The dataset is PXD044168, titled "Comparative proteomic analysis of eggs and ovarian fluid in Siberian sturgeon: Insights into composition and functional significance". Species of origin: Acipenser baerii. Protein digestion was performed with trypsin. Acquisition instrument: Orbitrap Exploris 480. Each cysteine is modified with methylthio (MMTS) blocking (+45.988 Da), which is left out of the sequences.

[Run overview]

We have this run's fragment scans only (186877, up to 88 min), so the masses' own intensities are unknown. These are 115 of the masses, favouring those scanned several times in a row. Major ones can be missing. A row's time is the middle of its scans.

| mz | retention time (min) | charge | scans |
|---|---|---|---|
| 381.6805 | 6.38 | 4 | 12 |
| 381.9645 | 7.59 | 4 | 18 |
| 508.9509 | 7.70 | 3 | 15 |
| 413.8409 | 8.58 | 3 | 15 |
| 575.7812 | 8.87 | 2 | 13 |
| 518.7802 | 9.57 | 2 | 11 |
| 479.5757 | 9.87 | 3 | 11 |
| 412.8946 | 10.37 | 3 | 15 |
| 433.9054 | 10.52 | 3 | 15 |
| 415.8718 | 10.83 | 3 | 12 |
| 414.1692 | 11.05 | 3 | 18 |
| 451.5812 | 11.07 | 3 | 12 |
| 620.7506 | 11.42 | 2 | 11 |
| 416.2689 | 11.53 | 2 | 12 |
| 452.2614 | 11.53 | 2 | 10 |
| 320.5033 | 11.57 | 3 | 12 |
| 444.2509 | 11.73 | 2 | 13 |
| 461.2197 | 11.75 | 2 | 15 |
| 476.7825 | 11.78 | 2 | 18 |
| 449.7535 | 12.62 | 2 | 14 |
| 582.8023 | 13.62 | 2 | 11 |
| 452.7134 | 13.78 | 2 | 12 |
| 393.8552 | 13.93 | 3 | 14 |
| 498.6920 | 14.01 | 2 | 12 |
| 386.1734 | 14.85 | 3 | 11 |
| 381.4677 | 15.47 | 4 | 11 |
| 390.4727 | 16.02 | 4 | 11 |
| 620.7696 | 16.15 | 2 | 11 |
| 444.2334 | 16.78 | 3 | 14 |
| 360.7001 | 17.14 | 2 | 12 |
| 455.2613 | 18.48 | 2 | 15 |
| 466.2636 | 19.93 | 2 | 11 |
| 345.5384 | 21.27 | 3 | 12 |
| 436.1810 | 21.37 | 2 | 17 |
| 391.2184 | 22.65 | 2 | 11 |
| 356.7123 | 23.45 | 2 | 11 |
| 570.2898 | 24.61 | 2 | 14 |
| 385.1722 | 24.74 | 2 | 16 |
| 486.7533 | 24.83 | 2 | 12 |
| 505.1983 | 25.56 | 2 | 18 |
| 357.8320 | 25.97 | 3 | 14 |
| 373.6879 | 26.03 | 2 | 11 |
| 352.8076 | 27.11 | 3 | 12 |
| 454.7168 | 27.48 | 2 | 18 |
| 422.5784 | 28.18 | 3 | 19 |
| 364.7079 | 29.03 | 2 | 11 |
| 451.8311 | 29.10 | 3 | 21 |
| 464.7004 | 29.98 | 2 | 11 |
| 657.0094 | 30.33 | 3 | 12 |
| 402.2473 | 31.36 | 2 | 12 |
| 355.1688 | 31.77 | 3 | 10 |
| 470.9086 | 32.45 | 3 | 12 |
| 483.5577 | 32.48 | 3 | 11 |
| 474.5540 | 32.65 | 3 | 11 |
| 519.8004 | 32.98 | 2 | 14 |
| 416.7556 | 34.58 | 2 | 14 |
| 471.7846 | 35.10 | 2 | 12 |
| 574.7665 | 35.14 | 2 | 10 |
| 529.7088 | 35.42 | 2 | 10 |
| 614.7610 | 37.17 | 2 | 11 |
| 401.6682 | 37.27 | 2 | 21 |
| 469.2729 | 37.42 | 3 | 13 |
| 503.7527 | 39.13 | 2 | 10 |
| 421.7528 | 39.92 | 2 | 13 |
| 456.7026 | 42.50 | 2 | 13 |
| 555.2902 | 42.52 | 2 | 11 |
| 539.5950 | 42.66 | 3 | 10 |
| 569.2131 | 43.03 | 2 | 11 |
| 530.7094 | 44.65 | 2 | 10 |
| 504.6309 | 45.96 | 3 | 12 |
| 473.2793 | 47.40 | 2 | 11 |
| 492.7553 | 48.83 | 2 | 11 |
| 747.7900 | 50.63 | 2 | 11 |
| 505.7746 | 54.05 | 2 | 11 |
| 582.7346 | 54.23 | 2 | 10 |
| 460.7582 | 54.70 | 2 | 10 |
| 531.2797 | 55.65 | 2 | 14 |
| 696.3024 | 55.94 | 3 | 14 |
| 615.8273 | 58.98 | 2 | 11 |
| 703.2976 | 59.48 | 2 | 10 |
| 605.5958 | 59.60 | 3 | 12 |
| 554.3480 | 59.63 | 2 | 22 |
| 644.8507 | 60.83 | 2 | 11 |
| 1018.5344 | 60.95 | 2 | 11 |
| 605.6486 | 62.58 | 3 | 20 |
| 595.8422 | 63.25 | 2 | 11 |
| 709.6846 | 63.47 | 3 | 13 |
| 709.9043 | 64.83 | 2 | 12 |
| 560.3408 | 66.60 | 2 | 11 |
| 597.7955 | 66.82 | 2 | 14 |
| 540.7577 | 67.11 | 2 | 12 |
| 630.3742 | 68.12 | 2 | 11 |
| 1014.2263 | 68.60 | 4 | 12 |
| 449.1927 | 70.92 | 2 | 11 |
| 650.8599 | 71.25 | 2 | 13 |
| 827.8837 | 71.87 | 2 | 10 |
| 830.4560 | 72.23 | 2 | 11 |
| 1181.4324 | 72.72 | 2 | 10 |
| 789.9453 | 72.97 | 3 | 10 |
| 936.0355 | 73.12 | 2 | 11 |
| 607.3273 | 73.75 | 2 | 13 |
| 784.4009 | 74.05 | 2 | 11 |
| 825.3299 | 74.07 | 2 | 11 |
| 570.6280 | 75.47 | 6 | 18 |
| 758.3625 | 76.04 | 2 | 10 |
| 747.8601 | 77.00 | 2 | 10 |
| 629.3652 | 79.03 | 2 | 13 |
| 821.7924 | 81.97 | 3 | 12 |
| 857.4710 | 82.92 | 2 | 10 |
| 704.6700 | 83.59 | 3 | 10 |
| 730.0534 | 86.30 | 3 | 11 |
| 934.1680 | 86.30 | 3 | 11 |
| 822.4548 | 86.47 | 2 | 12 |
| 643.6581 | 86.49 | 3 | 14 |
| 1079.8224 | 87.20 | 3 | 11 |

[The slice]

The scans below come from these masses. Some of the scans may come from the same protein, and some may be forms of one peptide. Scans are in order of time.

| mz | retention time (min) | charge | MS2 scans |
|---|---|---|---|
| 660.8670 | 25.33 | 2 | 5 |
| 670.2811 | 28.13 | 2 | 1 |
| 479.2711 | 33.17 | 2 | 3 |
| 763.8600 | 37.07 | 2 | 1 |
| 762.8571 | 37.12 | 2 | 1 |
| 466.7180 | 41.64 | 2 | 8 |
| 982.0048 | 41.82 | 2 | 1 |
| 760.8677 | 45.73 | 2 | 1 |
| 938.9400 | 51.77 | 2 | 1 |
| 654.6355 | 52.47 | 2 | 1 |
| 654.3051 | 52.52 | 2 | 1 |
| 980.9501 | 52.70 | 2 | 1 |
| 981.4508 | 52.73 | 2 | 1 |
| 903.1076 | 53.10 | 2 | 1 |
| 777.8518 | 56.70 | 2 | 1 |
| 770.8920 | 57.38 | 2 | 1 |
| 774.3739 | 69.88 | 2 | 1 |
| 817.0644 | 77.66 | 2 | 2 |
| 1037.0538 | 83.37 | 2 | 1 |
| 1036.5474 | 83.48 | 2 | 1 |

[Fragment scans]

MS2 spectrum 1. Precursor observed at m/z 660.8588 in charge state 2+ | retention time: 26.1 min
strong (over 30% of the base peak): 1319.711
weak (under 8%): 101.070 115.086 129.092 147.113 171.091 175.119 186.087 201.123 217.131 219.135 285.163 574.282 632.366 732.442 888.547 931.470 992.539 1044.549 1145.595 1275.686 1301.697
Peptide call: SGGTERPFVLTR at M+1 90%
Annotated peaks: 175.119 -> y(1), 732.442 -> y(6), 888.547 -> y(7), 931.470 -> b(9), 1044.549 -> b(10), 1145.595 -> b(11), 1319.711 -> prec

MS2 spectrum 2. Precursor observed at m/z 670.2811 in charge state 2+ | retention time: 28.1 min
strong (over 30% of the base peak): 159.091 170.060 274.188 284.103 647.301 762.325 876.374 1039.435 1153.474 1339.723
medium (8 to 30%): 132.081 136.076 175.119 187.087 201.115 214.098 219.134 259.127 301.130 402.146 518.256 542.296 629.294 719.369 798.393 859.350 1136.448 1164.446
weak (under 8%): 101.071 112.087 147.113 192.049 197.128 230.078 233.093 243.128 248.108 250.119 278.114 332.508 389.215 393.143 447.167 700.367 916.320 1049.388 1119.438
Peptide call: WNYNDEEDVR 99%
Annotated peaks: 112.087 -> R-NH3 immonium, 136.076 -> Y immonium, 159.091 -> W immonium, 175.119 -> y(1), 230.078 -> internal-ND, 250.119 -> internal-NY-CO, 274.188 -> y(2), 278.114 -> internal-NY, 284.103 -> b(2)-NH3, 301.130 -> b(2), 389.215 -> y(3), 393.143 -> internal-YND, 447.167 -> b(3)-NH3, 518.256 -> y(4), 629.294 -> y(5)-H2O, 647.301 -> y(5), 762.325 -> y(6), 859.350 -> y(7)-NH3, 876.374 -> y(7), 1039.435 -> y(8), 1136.448 -> y(9)-NH3, 1153.474 -> y(9)

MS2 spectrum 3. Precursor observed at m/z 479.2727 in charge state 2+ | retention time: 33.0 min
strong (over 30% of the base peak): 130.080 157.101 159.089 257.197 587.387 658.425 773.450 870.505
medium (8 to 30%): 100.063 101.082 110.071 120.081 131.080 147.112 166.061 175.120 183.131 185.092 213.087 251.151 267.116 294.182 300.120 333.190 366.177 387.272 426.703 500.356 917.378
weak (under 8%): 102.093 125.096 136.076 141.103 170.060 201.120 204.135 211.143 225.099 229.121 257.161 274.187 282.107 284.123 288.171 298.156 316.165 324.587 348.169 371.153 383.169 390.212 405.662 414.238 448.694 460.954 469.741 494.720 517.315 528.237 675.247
Peptide call: SPDASLLVR 99%
Annotated peaks: 175.120 -> y(1), 185.092 -> b(2), 257.161 -> y(2)-NH3, 274.187 -> y(2), 282.107 -> b(3)-H2O, 284.123 -> internal-PDA, 300.120 -> b(3), 371.153 -> b(4), 387.272 -> y(3), 500.356 -> y(4), 587.387 -> y(5), 658.425 -> y(6), 773.450 -> y(7), 870.505 -> y(8)

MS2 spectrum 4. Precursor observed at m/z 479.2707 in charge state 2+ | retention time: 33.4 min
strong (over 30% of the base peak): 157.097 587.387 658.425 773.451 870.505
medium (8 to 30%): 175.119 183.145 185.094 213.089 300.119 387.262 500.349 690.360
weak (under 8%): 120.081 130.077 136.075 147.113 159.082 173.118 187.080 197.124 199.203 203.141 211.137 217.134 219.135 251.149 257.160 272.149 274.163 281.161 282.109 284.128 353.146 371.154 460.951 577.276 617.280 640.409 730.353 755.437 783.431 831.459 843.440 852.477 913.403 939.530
Same precursor as scan 3 and at about the same time. The peaks in common include scan 3's b(2), b(3), b(4), y(1), y(5), y(6), y(7) and y(8).
Peptide call: SPDASLLVR 99%
Annotated peaks: 157.097 -> a(2), 175.119 -> y(1), 185.094 -> b(2), 213.089 -> internal-PD, 257.160 -> y(2)-NH3, 282.109 -> b(3)-H2O, 300.119 -> b(3), 353.146 -> b(4)-H2O, 371.154 -> b(4), 587.387 -> y(5), 640.409 -> y(6)-H2O, 658.425 -> y(6), 755.437 -> y(7)-H2O, 773.451 -> y(7), 783.431 -> b(8), 870.505 -> y(8)

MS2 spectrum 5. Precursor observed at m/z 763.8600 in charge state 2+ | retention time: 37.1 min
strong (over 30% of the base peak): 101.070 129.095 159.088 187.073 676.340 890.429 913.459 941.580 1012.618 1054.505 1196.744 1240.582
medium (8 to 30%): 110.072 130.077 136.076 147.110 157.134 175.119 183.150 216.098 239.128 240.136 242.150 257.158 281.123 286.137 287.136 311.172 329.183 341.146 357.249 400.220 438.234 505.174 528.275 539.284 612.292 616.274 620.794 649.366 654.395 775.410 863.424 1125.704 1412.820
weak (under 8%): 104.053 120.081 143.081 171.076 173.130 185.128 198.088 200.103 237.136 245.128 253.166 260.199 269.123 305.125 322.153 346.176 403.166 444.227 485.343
Peptide call: GEVWYDVHTYQK at M+2 99%
Annotated peaks: 101.070 -> Q immonium, 110.072 -> H immonium, 136.076 -> Y immonium, 147.110 -> y(1), 187.073 -> b(2), 257.158 -> y(2)-H2O, 286.137 -> b(3), 438.234 -> y(3), 539.284 -> y(4), 676.340 -> y(5), 775.410 -> y(6), 890.429 -> y(7)

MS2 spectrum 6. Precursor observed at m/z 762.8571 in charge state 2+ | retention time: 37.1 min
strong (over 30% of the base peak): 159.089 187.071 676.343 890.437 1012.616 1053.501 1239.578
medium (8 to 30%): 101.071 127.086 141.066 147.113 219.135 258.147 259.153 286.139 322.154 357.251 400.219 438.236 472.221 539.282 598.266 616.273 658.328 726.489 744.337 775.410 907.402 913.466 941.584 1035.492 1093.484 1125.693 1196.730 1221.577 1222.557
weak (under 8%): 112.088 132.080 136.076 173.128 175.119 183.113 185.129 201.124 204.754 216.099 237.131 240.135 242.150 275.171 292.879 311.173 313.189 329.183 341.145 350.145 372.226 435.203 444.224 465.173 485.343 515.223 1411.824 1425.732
Peptide call: GEVWYDVHTYQK 99%
Annotated peaks: 101.071 -> Q immonium, 136.076 -> Y immonium, 147.113 -> y(1), 187.071 -> b(2), 258.147 -> a(3), 275.171 -> y(2), 286.139 -> b(3), 438.236 -> y(3), 444.224 -> a(4), 472.221 -> b(4), 515.223 -> internal-YDVH, 539.282 -> y(4), 658.328 -> y(5)-H2O, 676.343 -> y(5), 775.410 -> y(6), 890.437 -> y(7), 1035.492 -> y(8)-H2O, 1053.501 -> y(8), 1221.577 -> y(9)-H2O, 1222.557 -> y(9)-NH3, 1239.578 -> y(9)
Another precursor seems to contribute: LSQALASQLQKPIK, 2+, precursor 762.96. Ions: 201.124 -> b(2), 329.183 -> b(3), 357.251 -> y(3), 400.219 -> b(4), 485.343 -> y(4), 726.489 -> y(6), 941.584 -> y(8), 1012.616 -> y(9), 1125.693 -> y(10), 1196.730 -> y(11), 1411.824 -> y(13)

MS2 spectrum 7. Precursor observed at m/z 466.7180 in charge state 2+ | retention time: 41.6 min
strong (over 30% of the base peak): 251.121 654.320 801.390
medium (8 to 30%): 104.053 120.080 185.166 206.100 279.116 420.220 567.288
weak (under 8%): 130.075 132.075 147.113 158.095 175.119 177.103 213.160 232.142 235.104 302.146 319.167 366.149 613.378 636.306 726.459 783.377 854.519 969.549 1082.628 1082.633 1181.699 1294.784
Peptide call: MFSFTGSR 99%
Annotated peaks: 104.053 -> M immonium, 120.080 -> F immonium, 158.095 -> y(1)-NH3, 175.119 -> y(1), 251.121 -> a(2), 279.116 -> b(2), 302.146 -> y(3)-NH3, 366.149 -> b(3), 420.220 -> y(4), 567.288 -> y(5), 636.306 -> y(6)-H2O, 654.320 -> y(6), 783.377 -> y(7)-H2O, 801.390 -> y(7)

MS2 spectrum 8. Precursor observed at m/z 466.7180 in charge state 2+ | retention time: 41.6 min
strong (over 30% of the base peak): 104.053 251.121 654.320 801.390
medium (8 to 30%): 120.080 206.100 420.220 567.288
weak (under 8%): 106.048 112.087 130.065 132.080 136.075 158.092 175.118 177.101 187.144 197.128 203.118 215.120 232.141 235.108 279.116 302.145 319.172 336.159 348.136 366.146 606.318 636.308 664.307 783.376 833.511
The same precursor as scan 7 and at about the same time. Recurring here: scan 7's b(2), b(3), y(1), y(4), y(5), y(6) and y(7).
Peptide call: MFSFTGSR 99%
Annotated peaks: 104.053 -> M immonium, 112.087 -> R-NH3 immonium, 120.080 -> F immonium, 158.092 -> y(1)-NH3, 175.118 -> y(1), 235.108 -> internal-FS, 251.121 -> a(2), 279.116 -> b(2), 302.145 -> y(3)-NH3, 319.172 -> y(3), 348.136 -> b(3)-H2O, 366.146 -> b(3), 420.220 -> y(4), 567.288 -> y(5), 636.308 -> y(6)-H2O, 654.320 -> y(6), 783.376 -> y(7)-H2O, 801.390 -> y(7)

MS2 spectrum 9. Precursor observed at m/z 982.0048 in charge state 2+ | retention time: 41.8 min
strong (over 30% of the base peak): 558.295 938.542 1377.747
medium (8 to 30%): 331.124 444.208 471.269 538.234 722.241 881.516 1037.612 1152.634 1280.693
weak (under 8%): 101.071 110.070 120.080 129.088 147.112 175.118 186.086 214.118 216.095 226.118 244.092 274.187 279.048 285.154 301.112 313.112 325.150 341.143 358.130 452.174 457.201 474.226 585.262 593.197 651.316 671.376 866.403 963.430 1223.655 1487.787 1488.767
Peptide call: VNAGDQPGADVGPLISPQAR at M+1 99%
Annotated peaks: 101.071 -> Q immonium, 175.118 -> y(1), 186.086 -> internal-NA, 214.118 -> b(2), 216.095 -> internal-DQ-CO, 226.118 -> internal-QP, 244.092 -> internal-DQ, 285.154 -> b(3), 301.112 -> internal-GDQ, 325.150 -> b(4)-NH3, 341.143 -> internal-DQP, 457.201 -> b(5), 471.269 -> y(4), 558.295 -> y(5), 585.262 -> b(6), 671.376 -> y(6), 881.516 -> y(8), 938.542 -> y(9), 1037.612 -> y(10), 1152.634 -> y(11), 1223.655 -> y(12), 1280.693 -> y(13), 1377.747 -> y(14), 1487.787 -> y(15)-H2O, 1488.767 -> y(15)-NH3

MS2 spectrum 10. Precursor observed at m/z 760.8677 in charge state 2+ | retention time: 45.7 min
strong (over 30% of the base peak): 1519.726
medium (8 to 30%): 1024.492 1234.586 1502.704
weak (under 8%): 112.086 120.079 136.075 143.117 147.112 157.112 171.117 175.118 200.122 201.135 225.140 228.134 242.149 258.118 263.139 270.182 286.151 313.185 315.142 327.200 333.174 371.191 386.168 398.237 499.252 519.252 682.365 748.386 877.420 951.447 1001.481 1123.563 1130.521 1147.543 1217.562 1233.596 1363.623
Peptide call: REPWLFGDENTR at M+1 99%
Annotated peaks: 112.086 -> R-NH3 immonium, 120.079 -> F immonium, 175.118 -> y(1), 286.151 -> b(2), 519.252 -> y(4), 682.365 -> b(5), 951.447 -> y(8), 1001.481 -> b(8), 1130.521 -> b(9), 1217.562 -> y(10)-NH3, 1234.586 -> y(10), 1363.623 -> y(11), 1519.726 -> prec

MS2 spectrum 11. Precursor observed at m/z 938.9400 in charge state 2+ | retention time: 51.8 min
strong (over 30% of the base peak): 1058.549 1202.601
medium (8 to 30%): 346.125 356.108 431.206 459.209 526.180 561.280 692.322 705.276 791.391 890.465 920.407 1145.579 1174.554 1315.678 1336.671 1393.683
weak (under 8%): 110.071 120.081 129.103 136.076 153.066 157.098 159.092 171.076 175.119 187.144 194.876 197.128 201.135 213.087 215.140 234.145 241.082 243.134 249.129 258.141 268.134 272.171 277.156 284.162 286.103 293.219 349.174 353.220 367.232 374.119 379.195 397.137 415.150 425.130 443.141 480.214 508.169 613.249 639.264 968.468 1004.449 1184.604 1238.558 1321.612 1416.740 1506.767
Peptide call: EEDSTLGSPAVVMPTMGR 99%
Annotated peaks: 175.119 -> y(1), 187.144 -> internal-TL-CO, 197.128 -> internal-TL-H2O, 215.140 -> internal-TL, 241.082 -> b(2)-H2O, 346.125 -> a(3), 356.108 -> b(3)-H2O, 367.232 -> internal-PAVV, 374.119 -> b(3), 443.141 -> b(4)-H2O, 561.280 -> y(5), 692.322 -> y(6), 791.391 -> y(7), 890.465 -> y(8), 1058.549 -> y(10), 1145.579 -> y(11), 1202.601 -> y(12), 1315.678 -> y(13), 1416.740 -> y(14)

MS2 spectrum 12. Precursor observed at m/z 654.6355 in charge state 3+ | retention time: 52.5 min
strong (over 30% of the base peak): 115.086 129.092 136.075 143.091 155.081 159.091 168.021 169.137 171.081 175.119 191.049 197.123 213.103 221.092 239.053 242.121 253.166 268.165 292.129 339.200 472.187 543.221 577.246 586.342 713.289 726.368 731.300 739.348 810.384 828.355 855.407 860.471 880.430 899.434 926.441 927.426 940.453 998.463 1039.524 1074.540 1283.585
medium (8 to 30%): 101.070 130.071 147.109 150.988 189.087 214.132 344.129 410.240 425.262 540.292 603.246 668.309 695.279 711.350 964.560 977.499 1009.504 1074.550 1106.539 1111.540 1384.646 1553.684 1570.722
Peptide call: YGAVWTGDNAAEWDHLR at M+1 99%
Annotated peaks: 136.075 -> Y immonium, 159.091 -> W immonium, 175.119 -> y(1), 221.092 -> b(2), 292.129 -> b(3), 425.262 -> y(3), 540.292 -> y(4), 726.368 -> y(5), 828.355 -> b(15)-H2O²⁺, 855.407 -> y(6), 899.434 -> y(16)²⁺, 926.441 -> y(7), 1111.540 -> y(9), 1283.585 -> y(11), 1384.646 -> y(12), 1553.684 -> y(13)-NH3, 1570.722 -> y(13)

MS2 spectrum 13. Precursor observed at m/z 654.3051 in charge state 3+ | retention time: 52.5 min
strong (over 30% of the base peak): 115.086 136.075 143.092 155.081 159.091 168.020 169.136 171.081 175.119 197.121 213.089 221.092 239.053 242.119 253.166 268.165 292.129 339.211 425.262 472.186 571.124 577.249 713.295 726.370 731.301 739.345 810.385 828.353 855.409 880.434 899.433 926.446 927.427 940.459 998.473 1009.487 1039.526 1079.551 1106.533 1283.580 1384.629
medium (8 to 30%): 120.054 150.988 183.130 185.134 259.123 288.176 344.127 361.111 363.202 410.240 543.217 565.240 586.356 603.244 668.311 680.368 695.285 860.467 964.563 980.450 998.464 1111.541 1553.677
Peptide call: YGAVWTGDNAAEWDHLR 99%
Annotated peaks: 136.075 -> Y immonium, 159.091 -> W immonium, 175.119 -> y(1), 221.092 -> b(2), 292.129 -> b(3), 425.262 -> y(3), 726.370 -> y(5), 828.353 -> b(15)-H2O²⁺, 855.409 -> y(6), 899.433 -> y(16)²⁺, 926.446 -> y(7), 980.450 -> y(8)-NH3, 1111.541 -> y(9), 1283.580 -> y(11), 1384.629 -> y(12), 1553.677 -> y(13)-NH3
Another precursor seems to contribute: GPIVMELQTYR, 2+, precursor 653.84. Ions: 155.081 -> b(2), 268.165 -> b(3), 680.368 -> y(5), 940.459 -> y(7), 1039.526 -> y(8)

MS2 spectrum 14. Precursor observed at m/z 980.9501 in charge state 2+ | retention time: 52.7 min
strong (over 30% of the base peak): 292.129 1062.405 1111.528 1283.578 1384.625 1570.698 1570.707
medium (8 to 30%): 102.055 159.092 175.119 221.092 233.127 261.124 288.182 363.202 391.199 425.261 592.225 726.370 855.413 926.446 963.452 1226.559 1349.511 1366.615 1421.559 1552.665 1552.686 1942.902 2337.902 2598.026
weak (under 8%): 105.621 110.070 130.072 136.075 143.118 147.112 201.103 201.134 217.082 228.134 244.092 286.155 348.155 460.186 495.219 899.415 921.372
Same neutral mass as scan 13, at another charge and at about the same time. The peaks in common include that scan's y(3), y(5), y(6), y(7), y(9), y(11), y(12) and y(16)²⁺.
Peptide call: YGAVWTGDNAAEWDHLR 99%
Annotated peaks: 102.055 -> E immonium, 110.070 -> H immonium, 136.075 -> Y immonium, 159.092 -> W immonium, 175.119 -> y(1), 221.092 -> b(2), 228.134 -> internal-GAV, 286.155 -> internal-VW, 292.129 -> b(3), 363.202 -> a(4), 391.199 -> b(4), 425.261 -> y(3), 460.186 -> internal-WTGD, 726.370 -> y(5), 855.413 -> y(6), 899.415 -> y(16)²⁺, 926.446 -> y(7), 1111.528 -> y(9), 1226.559 -> y(10), 1283.578 -> y(11), 1366.615 -> y(12)-H2O, 1384.625 -> y(12), 1552.686 -> y(13)-H2O, 1570.707 -> y(13)

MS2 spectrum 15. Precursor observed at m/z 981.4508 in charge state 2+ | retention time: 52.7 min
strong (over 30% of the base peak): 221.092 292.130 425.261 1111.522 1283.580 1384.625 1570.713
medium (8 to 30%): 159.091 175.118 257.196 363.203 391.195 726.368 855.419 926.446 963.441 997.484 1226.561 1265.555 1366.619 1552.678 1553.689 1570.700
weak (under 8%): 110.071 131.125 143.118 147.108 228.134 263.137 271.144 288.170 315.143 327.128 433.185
Peptide call: YGAVWTGDNAAEWDHLR at M+1 99%
Annotated peaks: 110.071 -> H immonium, 159.091 -> W immonium, 175.118 -> y(1), 221.092 -> b(2), 228.134 -> internal-GAV, 292.130 -> b(3), 363.203 -> a(4), 391.195 -> b(4), 425.261 -> y(3), 726.368 -> y(5), 855.419 -> y(6), 926.446 -> y(7), 997.484 -> y(8), 1111.522 -> y(9), 1226.561 -> y(10), 1265.555 -> y(11)-H2O, 1283.580 -> y(11), 1366.619 -> y(12)-H2O, 1384.625 -> y(12), 1552.678 -> y(13)-H2O, 1553.689 -> y(13)-NH3, 1570.700 -> y(13)

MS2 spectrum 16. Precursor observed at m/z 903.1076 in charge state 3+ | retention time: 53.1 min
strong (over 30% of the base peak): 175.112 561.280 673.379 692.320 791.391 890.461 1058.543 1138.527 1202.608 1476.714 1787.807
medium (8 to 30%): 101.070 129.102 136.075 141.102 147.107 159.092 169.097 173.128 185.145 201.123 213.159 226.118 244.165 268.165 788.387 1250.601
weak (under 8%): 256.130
Against scan 11, this peptide measures about 830.44 Da heavier. Recurring here: scan 11's y(5), y(6), y(7), y(8), y(10) and y(12).
Peptide call: TVTSQWKEEDSTLGSPAVVMPTMGR 90%
Annotated peaks: 101.070 -> Q immonium, 141.102 -> internal-PA-CO, 159.092 -> W immonium, 169.097 -> internal-PA, 173.128 -> a(2), 201.123 -> b(2), 256.130 -> internal-SPA, 268.165 -> internal-PAV, 561.280 -> y(5), 692.320 -> y(6), 791.391 -> y(7), 890.461 -> y(8), 1058.543 -> y(10), 1202.608 -> y(12)

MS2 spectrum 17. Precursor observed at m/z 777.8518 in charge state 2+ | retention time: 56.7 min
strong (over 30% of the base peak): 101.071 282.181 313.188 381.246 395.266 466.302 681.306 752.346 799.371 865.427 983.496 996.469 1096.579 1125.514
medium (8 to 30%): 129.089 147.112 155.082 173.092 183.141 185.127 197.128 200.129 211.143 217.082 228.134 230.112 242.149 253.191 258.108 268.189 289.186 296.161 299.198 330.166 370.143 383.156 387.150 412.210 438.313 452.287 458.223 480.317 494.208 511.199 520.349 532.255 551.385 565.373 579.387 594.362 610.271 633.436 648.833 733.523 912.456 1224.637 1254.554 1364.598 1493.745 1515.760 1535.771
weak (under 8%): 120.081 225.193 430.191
Peptide call: ATQEEMLAAVQSCK 99%
Annotated peaks: 101.071 -> Q immonium, 147.112 -> y(1), 155.082 -> b(2)-H2O, 173.092 -> b(2), 242.149 -> internal-AAV, 387.150 -> internal-QEE, 430.191 -> b(4), 511.199 -> y(4), 610.271 -> y(5), 681.306 -> y(6), 752.346 -> y(7), 865.427 -> y(8), 996.469 -> y(9), 1125.514 -> y(10), 1254.554 -> y(11), 1364.598 -> y(12)-H2O
Another precursor seems to contribute: TDIQIALPSGYYGR, 2+, precursor 777.40. Ions: 217.082 -> b(2), 330.166 -> b(3), 458.223 -> b(4), 799.371 -> y(7), 912.456 -> y(8), 983.496 -> y(9), 1096.579 -> y(10), 1224.637 -> y(11)

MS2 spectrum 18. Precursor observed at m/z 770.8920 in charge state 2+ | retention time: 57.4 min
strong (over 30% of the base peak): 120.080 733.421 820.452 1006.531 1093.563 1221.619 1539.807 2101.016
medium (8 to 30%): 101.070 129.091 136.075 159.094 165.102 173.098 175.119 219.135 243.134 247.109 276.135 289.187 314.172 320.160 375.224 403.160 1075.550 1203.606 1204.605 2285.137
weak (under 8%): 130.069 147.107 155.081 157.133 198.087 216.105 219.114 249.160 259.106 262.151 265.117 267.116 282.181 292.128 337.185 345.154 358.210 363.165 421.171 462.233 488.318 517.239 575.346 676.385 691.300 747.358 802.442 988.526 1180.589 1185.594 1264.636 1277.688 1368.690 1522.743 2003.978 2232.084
Peptide call: TAFQSWSGTSILSR 99%
Annotated peaks: 101.070 -> Q immonium, 120.080 -> F immonium, 155.081 -> b(2)-H2O, 159.094 -> W immonium, 175.119 -> y(1), 219.114 -> internal-AF, 262.151 -> y(2), 276.135 -> internal-FQ, 320.160 -> b(3), 345.154 -> internal-FQS-H2O, 358.210 -> y(3)-NH3, 363.165 -> internal-FQS, 488.318 -> y(4), 517.239 -> b(5)-H2O, 575.346 -> y(5), 733.421 -> y(7), 802.442 -> y(8)-H2O, 820.452 -> y(8), 988.526 -> y(9)-H2O, 1006.531 -> y(9), 1075.550 -> y(10)-H2O, 1093.563 -> y(10), 1203.606 -> y(11)-H2O, 1204.605 -> y(11)-NH3, 1221.619 -> y(11), 1368.690 -> y(12)

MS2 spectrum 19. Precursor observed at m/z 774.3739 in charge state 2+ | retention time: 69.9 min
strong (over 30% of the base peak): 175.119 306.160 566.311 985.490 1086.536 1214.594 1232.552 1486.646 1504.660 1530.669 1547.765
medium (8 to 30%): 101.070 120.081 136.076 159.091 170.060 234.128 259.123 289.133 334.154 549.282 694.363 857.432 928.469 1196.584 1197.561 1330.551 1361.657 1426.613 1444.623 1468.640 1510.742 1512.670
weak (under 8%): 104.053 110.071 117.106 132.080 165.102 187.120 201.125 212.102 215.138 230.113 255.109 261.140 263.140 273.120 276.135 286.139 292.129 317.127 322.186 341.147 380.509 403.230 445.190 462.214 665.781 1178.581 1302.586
Peptide call: WFQTGAYQPFFR 99%
Annotated peaks: 101.070 -> Q immonium, 120.081 -> F immonium, 136.076 -> Y immonium, 159.091 -> W immonium, 175.119 -> y(1), 212.102 -> internal-QT-H2O, 230.113 -> internal-QT, 276.135 -> internal-FQ, 292.129 -> internal-YQ, 306.160 -> a(2), 322.186 -> y(2), 334.154 -> b(2), 445.190 -> b(3)-NH3, 462.214 -> b(3), 549.282 -> y(4)-NH3, 566.311 -> y(4), 694.363 -> y(5), 857.432 -> y(6), 928.469 -> y(7), 985.490 -> y(8), 1086.536 -> y(9), 1196.584 -> y(10)-H2O, 1197.561 -> y(10)-NH3, 1214.594 -> y(10), 1361.657 -> y(11)

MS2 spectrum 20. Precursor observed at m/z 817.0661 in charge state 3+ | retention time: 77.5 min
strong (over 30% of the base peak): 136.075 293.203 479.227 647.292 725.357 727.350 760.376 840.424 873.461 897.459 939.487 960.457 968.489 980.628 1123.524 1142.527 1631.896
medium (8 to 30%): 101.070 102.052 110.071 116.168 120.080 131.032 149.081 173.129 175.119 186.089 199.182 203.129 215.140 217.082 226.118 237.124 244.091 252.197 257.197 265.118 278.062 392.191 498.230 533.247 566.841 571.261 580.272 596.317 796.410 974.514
Peptide call: DLHNLYGFYVQMATAEGQVHR 90%
Annotated peaks: 101.070 -> Q immonium, 110.071 -> H immonium, 120.080 -> F immonium, 136.075 -> Y immonium, 175.119 -> y(1), 596.317 -> y(5), 725.357 -> y(6), 796.410 -> y(7), 897.459 -> y(8), 960.457 -> b(8), 968.489 -> y(9), 1123.524 -> b(9)

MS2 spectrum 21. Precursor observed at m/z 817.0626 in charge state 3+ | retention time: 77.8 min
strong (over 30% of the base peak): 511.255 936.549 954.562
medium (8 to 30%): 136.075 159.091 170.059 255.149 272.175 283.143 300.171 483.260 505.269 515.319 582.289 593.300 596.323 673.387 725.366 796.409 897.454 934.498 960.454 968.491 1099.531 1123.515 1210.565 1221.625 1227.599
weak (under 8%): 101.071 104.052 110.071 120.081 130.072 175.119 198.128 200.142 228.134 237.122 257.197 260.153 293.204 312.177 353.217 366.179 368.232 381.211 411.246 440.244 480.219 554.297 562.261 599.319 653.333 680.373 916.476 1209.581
Same precursor as scan 20 and at about the same time. Recurring here: that scan's b(8), b(9), y(1), y(5), y(6), y(7), y(8) and y(9).
Peptide call: DLHNLYGFYVQMATAEGQVHR 99%
Annotated peaks: 101.071 -> Q immonium, 104.052 -> M immonium, 110.071 -> H immonium, 120.081 -> F immonium, 136.075 -> Y immonium, 175.119 -> y(1), 312.177 -> y(2), 366.179 -> b(3), 411.246 -> y(3), 480.219 -> b(4), 562.261 -> b(9)²⁺, 593.300 -> b(5), 596.323 -> y(5), 725.366 -> y(6), 796.409 -> y(7), 897.454 -> y(8), 960.454 -> b(8), 968.491 -> y(9), 1099.531 -> y(10), 1123.515 -> b(9), 1209.581 -> y(11)-H2O, 1210.565 -> y(11)-NH3, 1227.599 -> y(11)

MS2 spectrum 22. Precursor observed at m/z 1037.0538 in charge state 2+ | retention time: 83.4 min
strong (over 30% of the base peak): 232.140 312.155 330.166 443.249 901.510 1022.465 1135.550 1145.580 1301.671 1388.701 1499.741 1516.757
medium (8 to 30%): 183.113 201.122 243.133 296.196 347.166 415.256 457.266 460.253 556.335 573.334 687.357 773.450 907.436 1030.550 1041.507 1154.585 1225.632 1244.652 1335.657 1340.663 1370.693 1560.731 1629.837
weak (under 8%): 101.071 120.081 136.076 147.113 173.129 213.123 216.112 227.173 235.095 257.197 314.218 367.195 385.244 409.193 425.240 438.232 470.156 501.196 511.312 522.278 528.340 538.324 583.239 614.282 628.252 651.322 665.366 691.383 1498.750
Peptide call: VTELIQSGVDEGASLLLDGR at M+1 99%
Annotated peaks: 101.071 -> Q immonium, 173.129 -> a(2), 183.113 -> b(2)-H2O, 201.122 -> b(2), 227.173 -> internal-LI, 232.140 -> y(2), 243.133 -> internal-EL, 312.155 -> b(3)-H2O, 330.166 -> b(3), 347.166 -> y(3), 385.244 -> internal-ASLL, 415.256 -> a(4), 425.240 -> b(4)-H2O, 443.249 -> b(4), 457.266 -> internal-TELI, 460.253 -> y(4), 528.340 -> a(5), 538.324 -> b(5)-H2O, 556.335 -> b(5), 573.334 -> y(5), 773.450 -> y(7), 901.510 -> y(9), 1030.550 -> y(10), 1145.580 -> y(11), 1244.652 -> y(12), 1301.671 -> y(13), 1370.693 -> y(14)-H2O, 1388.701 -> y(14), 1498.750 -> y(15)-H2O, 1499.741 -> y(15)-H2O 13C, 1516.757 -> y(15), 1629.837 -> y(16)

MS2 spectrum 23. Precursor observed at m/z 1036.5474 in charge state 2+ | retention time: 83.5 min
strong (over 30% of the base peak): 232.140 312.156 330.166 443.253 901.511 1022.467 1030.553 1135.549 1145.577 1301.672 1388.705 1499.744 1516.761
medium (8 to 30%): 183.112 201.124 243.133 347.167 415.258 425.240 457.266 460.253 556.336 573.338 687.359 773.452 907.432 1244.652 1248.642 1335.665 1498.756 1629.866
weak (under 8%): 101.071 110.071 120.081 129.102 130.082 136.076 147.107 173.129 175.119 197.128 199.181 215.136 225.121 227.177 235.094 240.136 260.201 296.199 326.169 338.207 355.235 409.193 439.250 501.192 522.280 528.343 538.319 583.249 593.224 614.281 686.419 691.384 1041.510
Peptide call: VTELIQSGVDEGASLLLDGR 99%
Annotated peaks: 101.071 -> Q immonium, 173.129 -> a(2), 175.119 -> y(1), 183.112 -> b(2)-H2O, 199.181 -> internal-LI-CO, 201.124 -> b(2), 225.121 -> internal-EL-H2O, 227.177 -> internal-LI, 232.140 -> y(2), 243.133 -> internal-EL, 312.156 -> b(3)-H2O, 330.166 -> b(3), 347.167 -> y(3), 355.235 -> internal-LIQ, 415.258 -> a(4), 425.240 -> b(4)-H2O, 443.253 -> b(4), 457.266 -> internal-TELI, 460.253 -> y(4), 528.343 -> a(5), 538.319 -> b(5)-H2O, 556.336 -> b(5), 573.338 -> y(5), 686.419 -> y(6), 773.452 -> y(7), 901.511 -> y(9), 1030.553 -> y(10), 1145.577 -> y(11), 1244.652 -> y(12), 1301.672 -> y(13), 1388.705 -> y(14), 1498.756 -> y(15)-H2O, 1516.761 -> y(15)

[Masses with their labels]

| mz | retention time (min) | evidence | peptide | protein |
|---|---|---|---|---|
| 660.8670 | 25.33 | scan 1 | SGGTERPFVLTR at M+1 | GANAB |
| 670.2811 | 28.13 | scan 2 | WNYNDEEDVR | GANAB |
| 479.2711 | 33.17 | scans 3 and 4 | SPDASLLVR | GANAB |
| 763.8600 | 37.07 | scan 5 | GEVWYDVHTYQK at M+2 | GANAB |
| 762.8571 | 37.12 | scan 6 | GEVWYDVHTYQK | GANAB |
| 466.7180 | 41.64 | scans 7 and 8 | MFSFTGSR | Aldh6a1 |
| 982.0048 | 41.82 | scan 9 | VNAGDQPGADVGPLISPQAR at M+1 | Aldh6a1 |
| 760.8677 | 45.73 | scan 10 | REPWLFGDENTR at M+1 | GANAB |
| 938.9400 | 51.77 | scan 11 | EEDSTLGSPAVVMPTMGR | Aldh6a1 |
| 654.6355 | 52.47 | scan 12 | YGAVWTGDNAAEWDHLR at M+1 | GANAB |
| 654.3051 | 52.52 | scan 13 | YGAVWTGDNAAEWDHLR | GANAB |
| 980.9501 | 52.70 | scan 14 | YGAVWTGDNAAEWDHLR | GANAB |
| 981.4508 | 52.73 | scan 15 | YGAVWTGDNAAEWDHLR at M+1 | GANAB |
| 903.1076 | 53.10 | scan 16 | TVTSQWKEEDSTLGSPAVVMPTMGR | Aldh6a1 |
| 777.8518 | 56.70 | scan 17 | ATQEEMLAAVQSCK | Aldh6a1 |
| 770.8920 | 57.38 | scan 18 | TAFQSWSGTSILSR | Aldh6a1 |
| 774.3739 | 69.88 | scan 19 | WFQTGAYQPFFR | GANAB |
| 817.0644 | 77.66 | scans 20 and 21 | DLHNLYGFYVQMATAEGQVHR | GANAB |
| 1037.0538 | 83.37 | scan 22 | VTELIQSGVDEGASLLLDGR at M+1 | Aldh6a1 |
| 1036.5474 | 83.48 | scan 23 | VTELIQSGVDEGASLLLDGR | Aldh6a1 |

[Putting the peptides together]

- Scans 1, 2, 3, 4, 5, 6, 10, 12, 13, 14, 15, 19, 20 and 21: 8 peptides of Neutral alpha-glucosidase AB (GANAB, A0AAD8CQL2, Acipenser oxyrinchus). These scans cover residues 428-437, 597-629, 638-654, 681-701, 711-722 and 800-811 of its 839 residues.
- Scans 7, 8, 9, 11, 16, 17, 18, 22 and 23: 7 peptides of Methylmalonate-semialdehyde/malonate-semialdehyde dehydrogenase [acylating], mitochondrial (Aldh6a1, A0AAD8FWP6, Acipenser oxyrinchus). These scans cover residues 59-86, 330-349, 352-371, 466-473 and 496-520 of its 520 residues.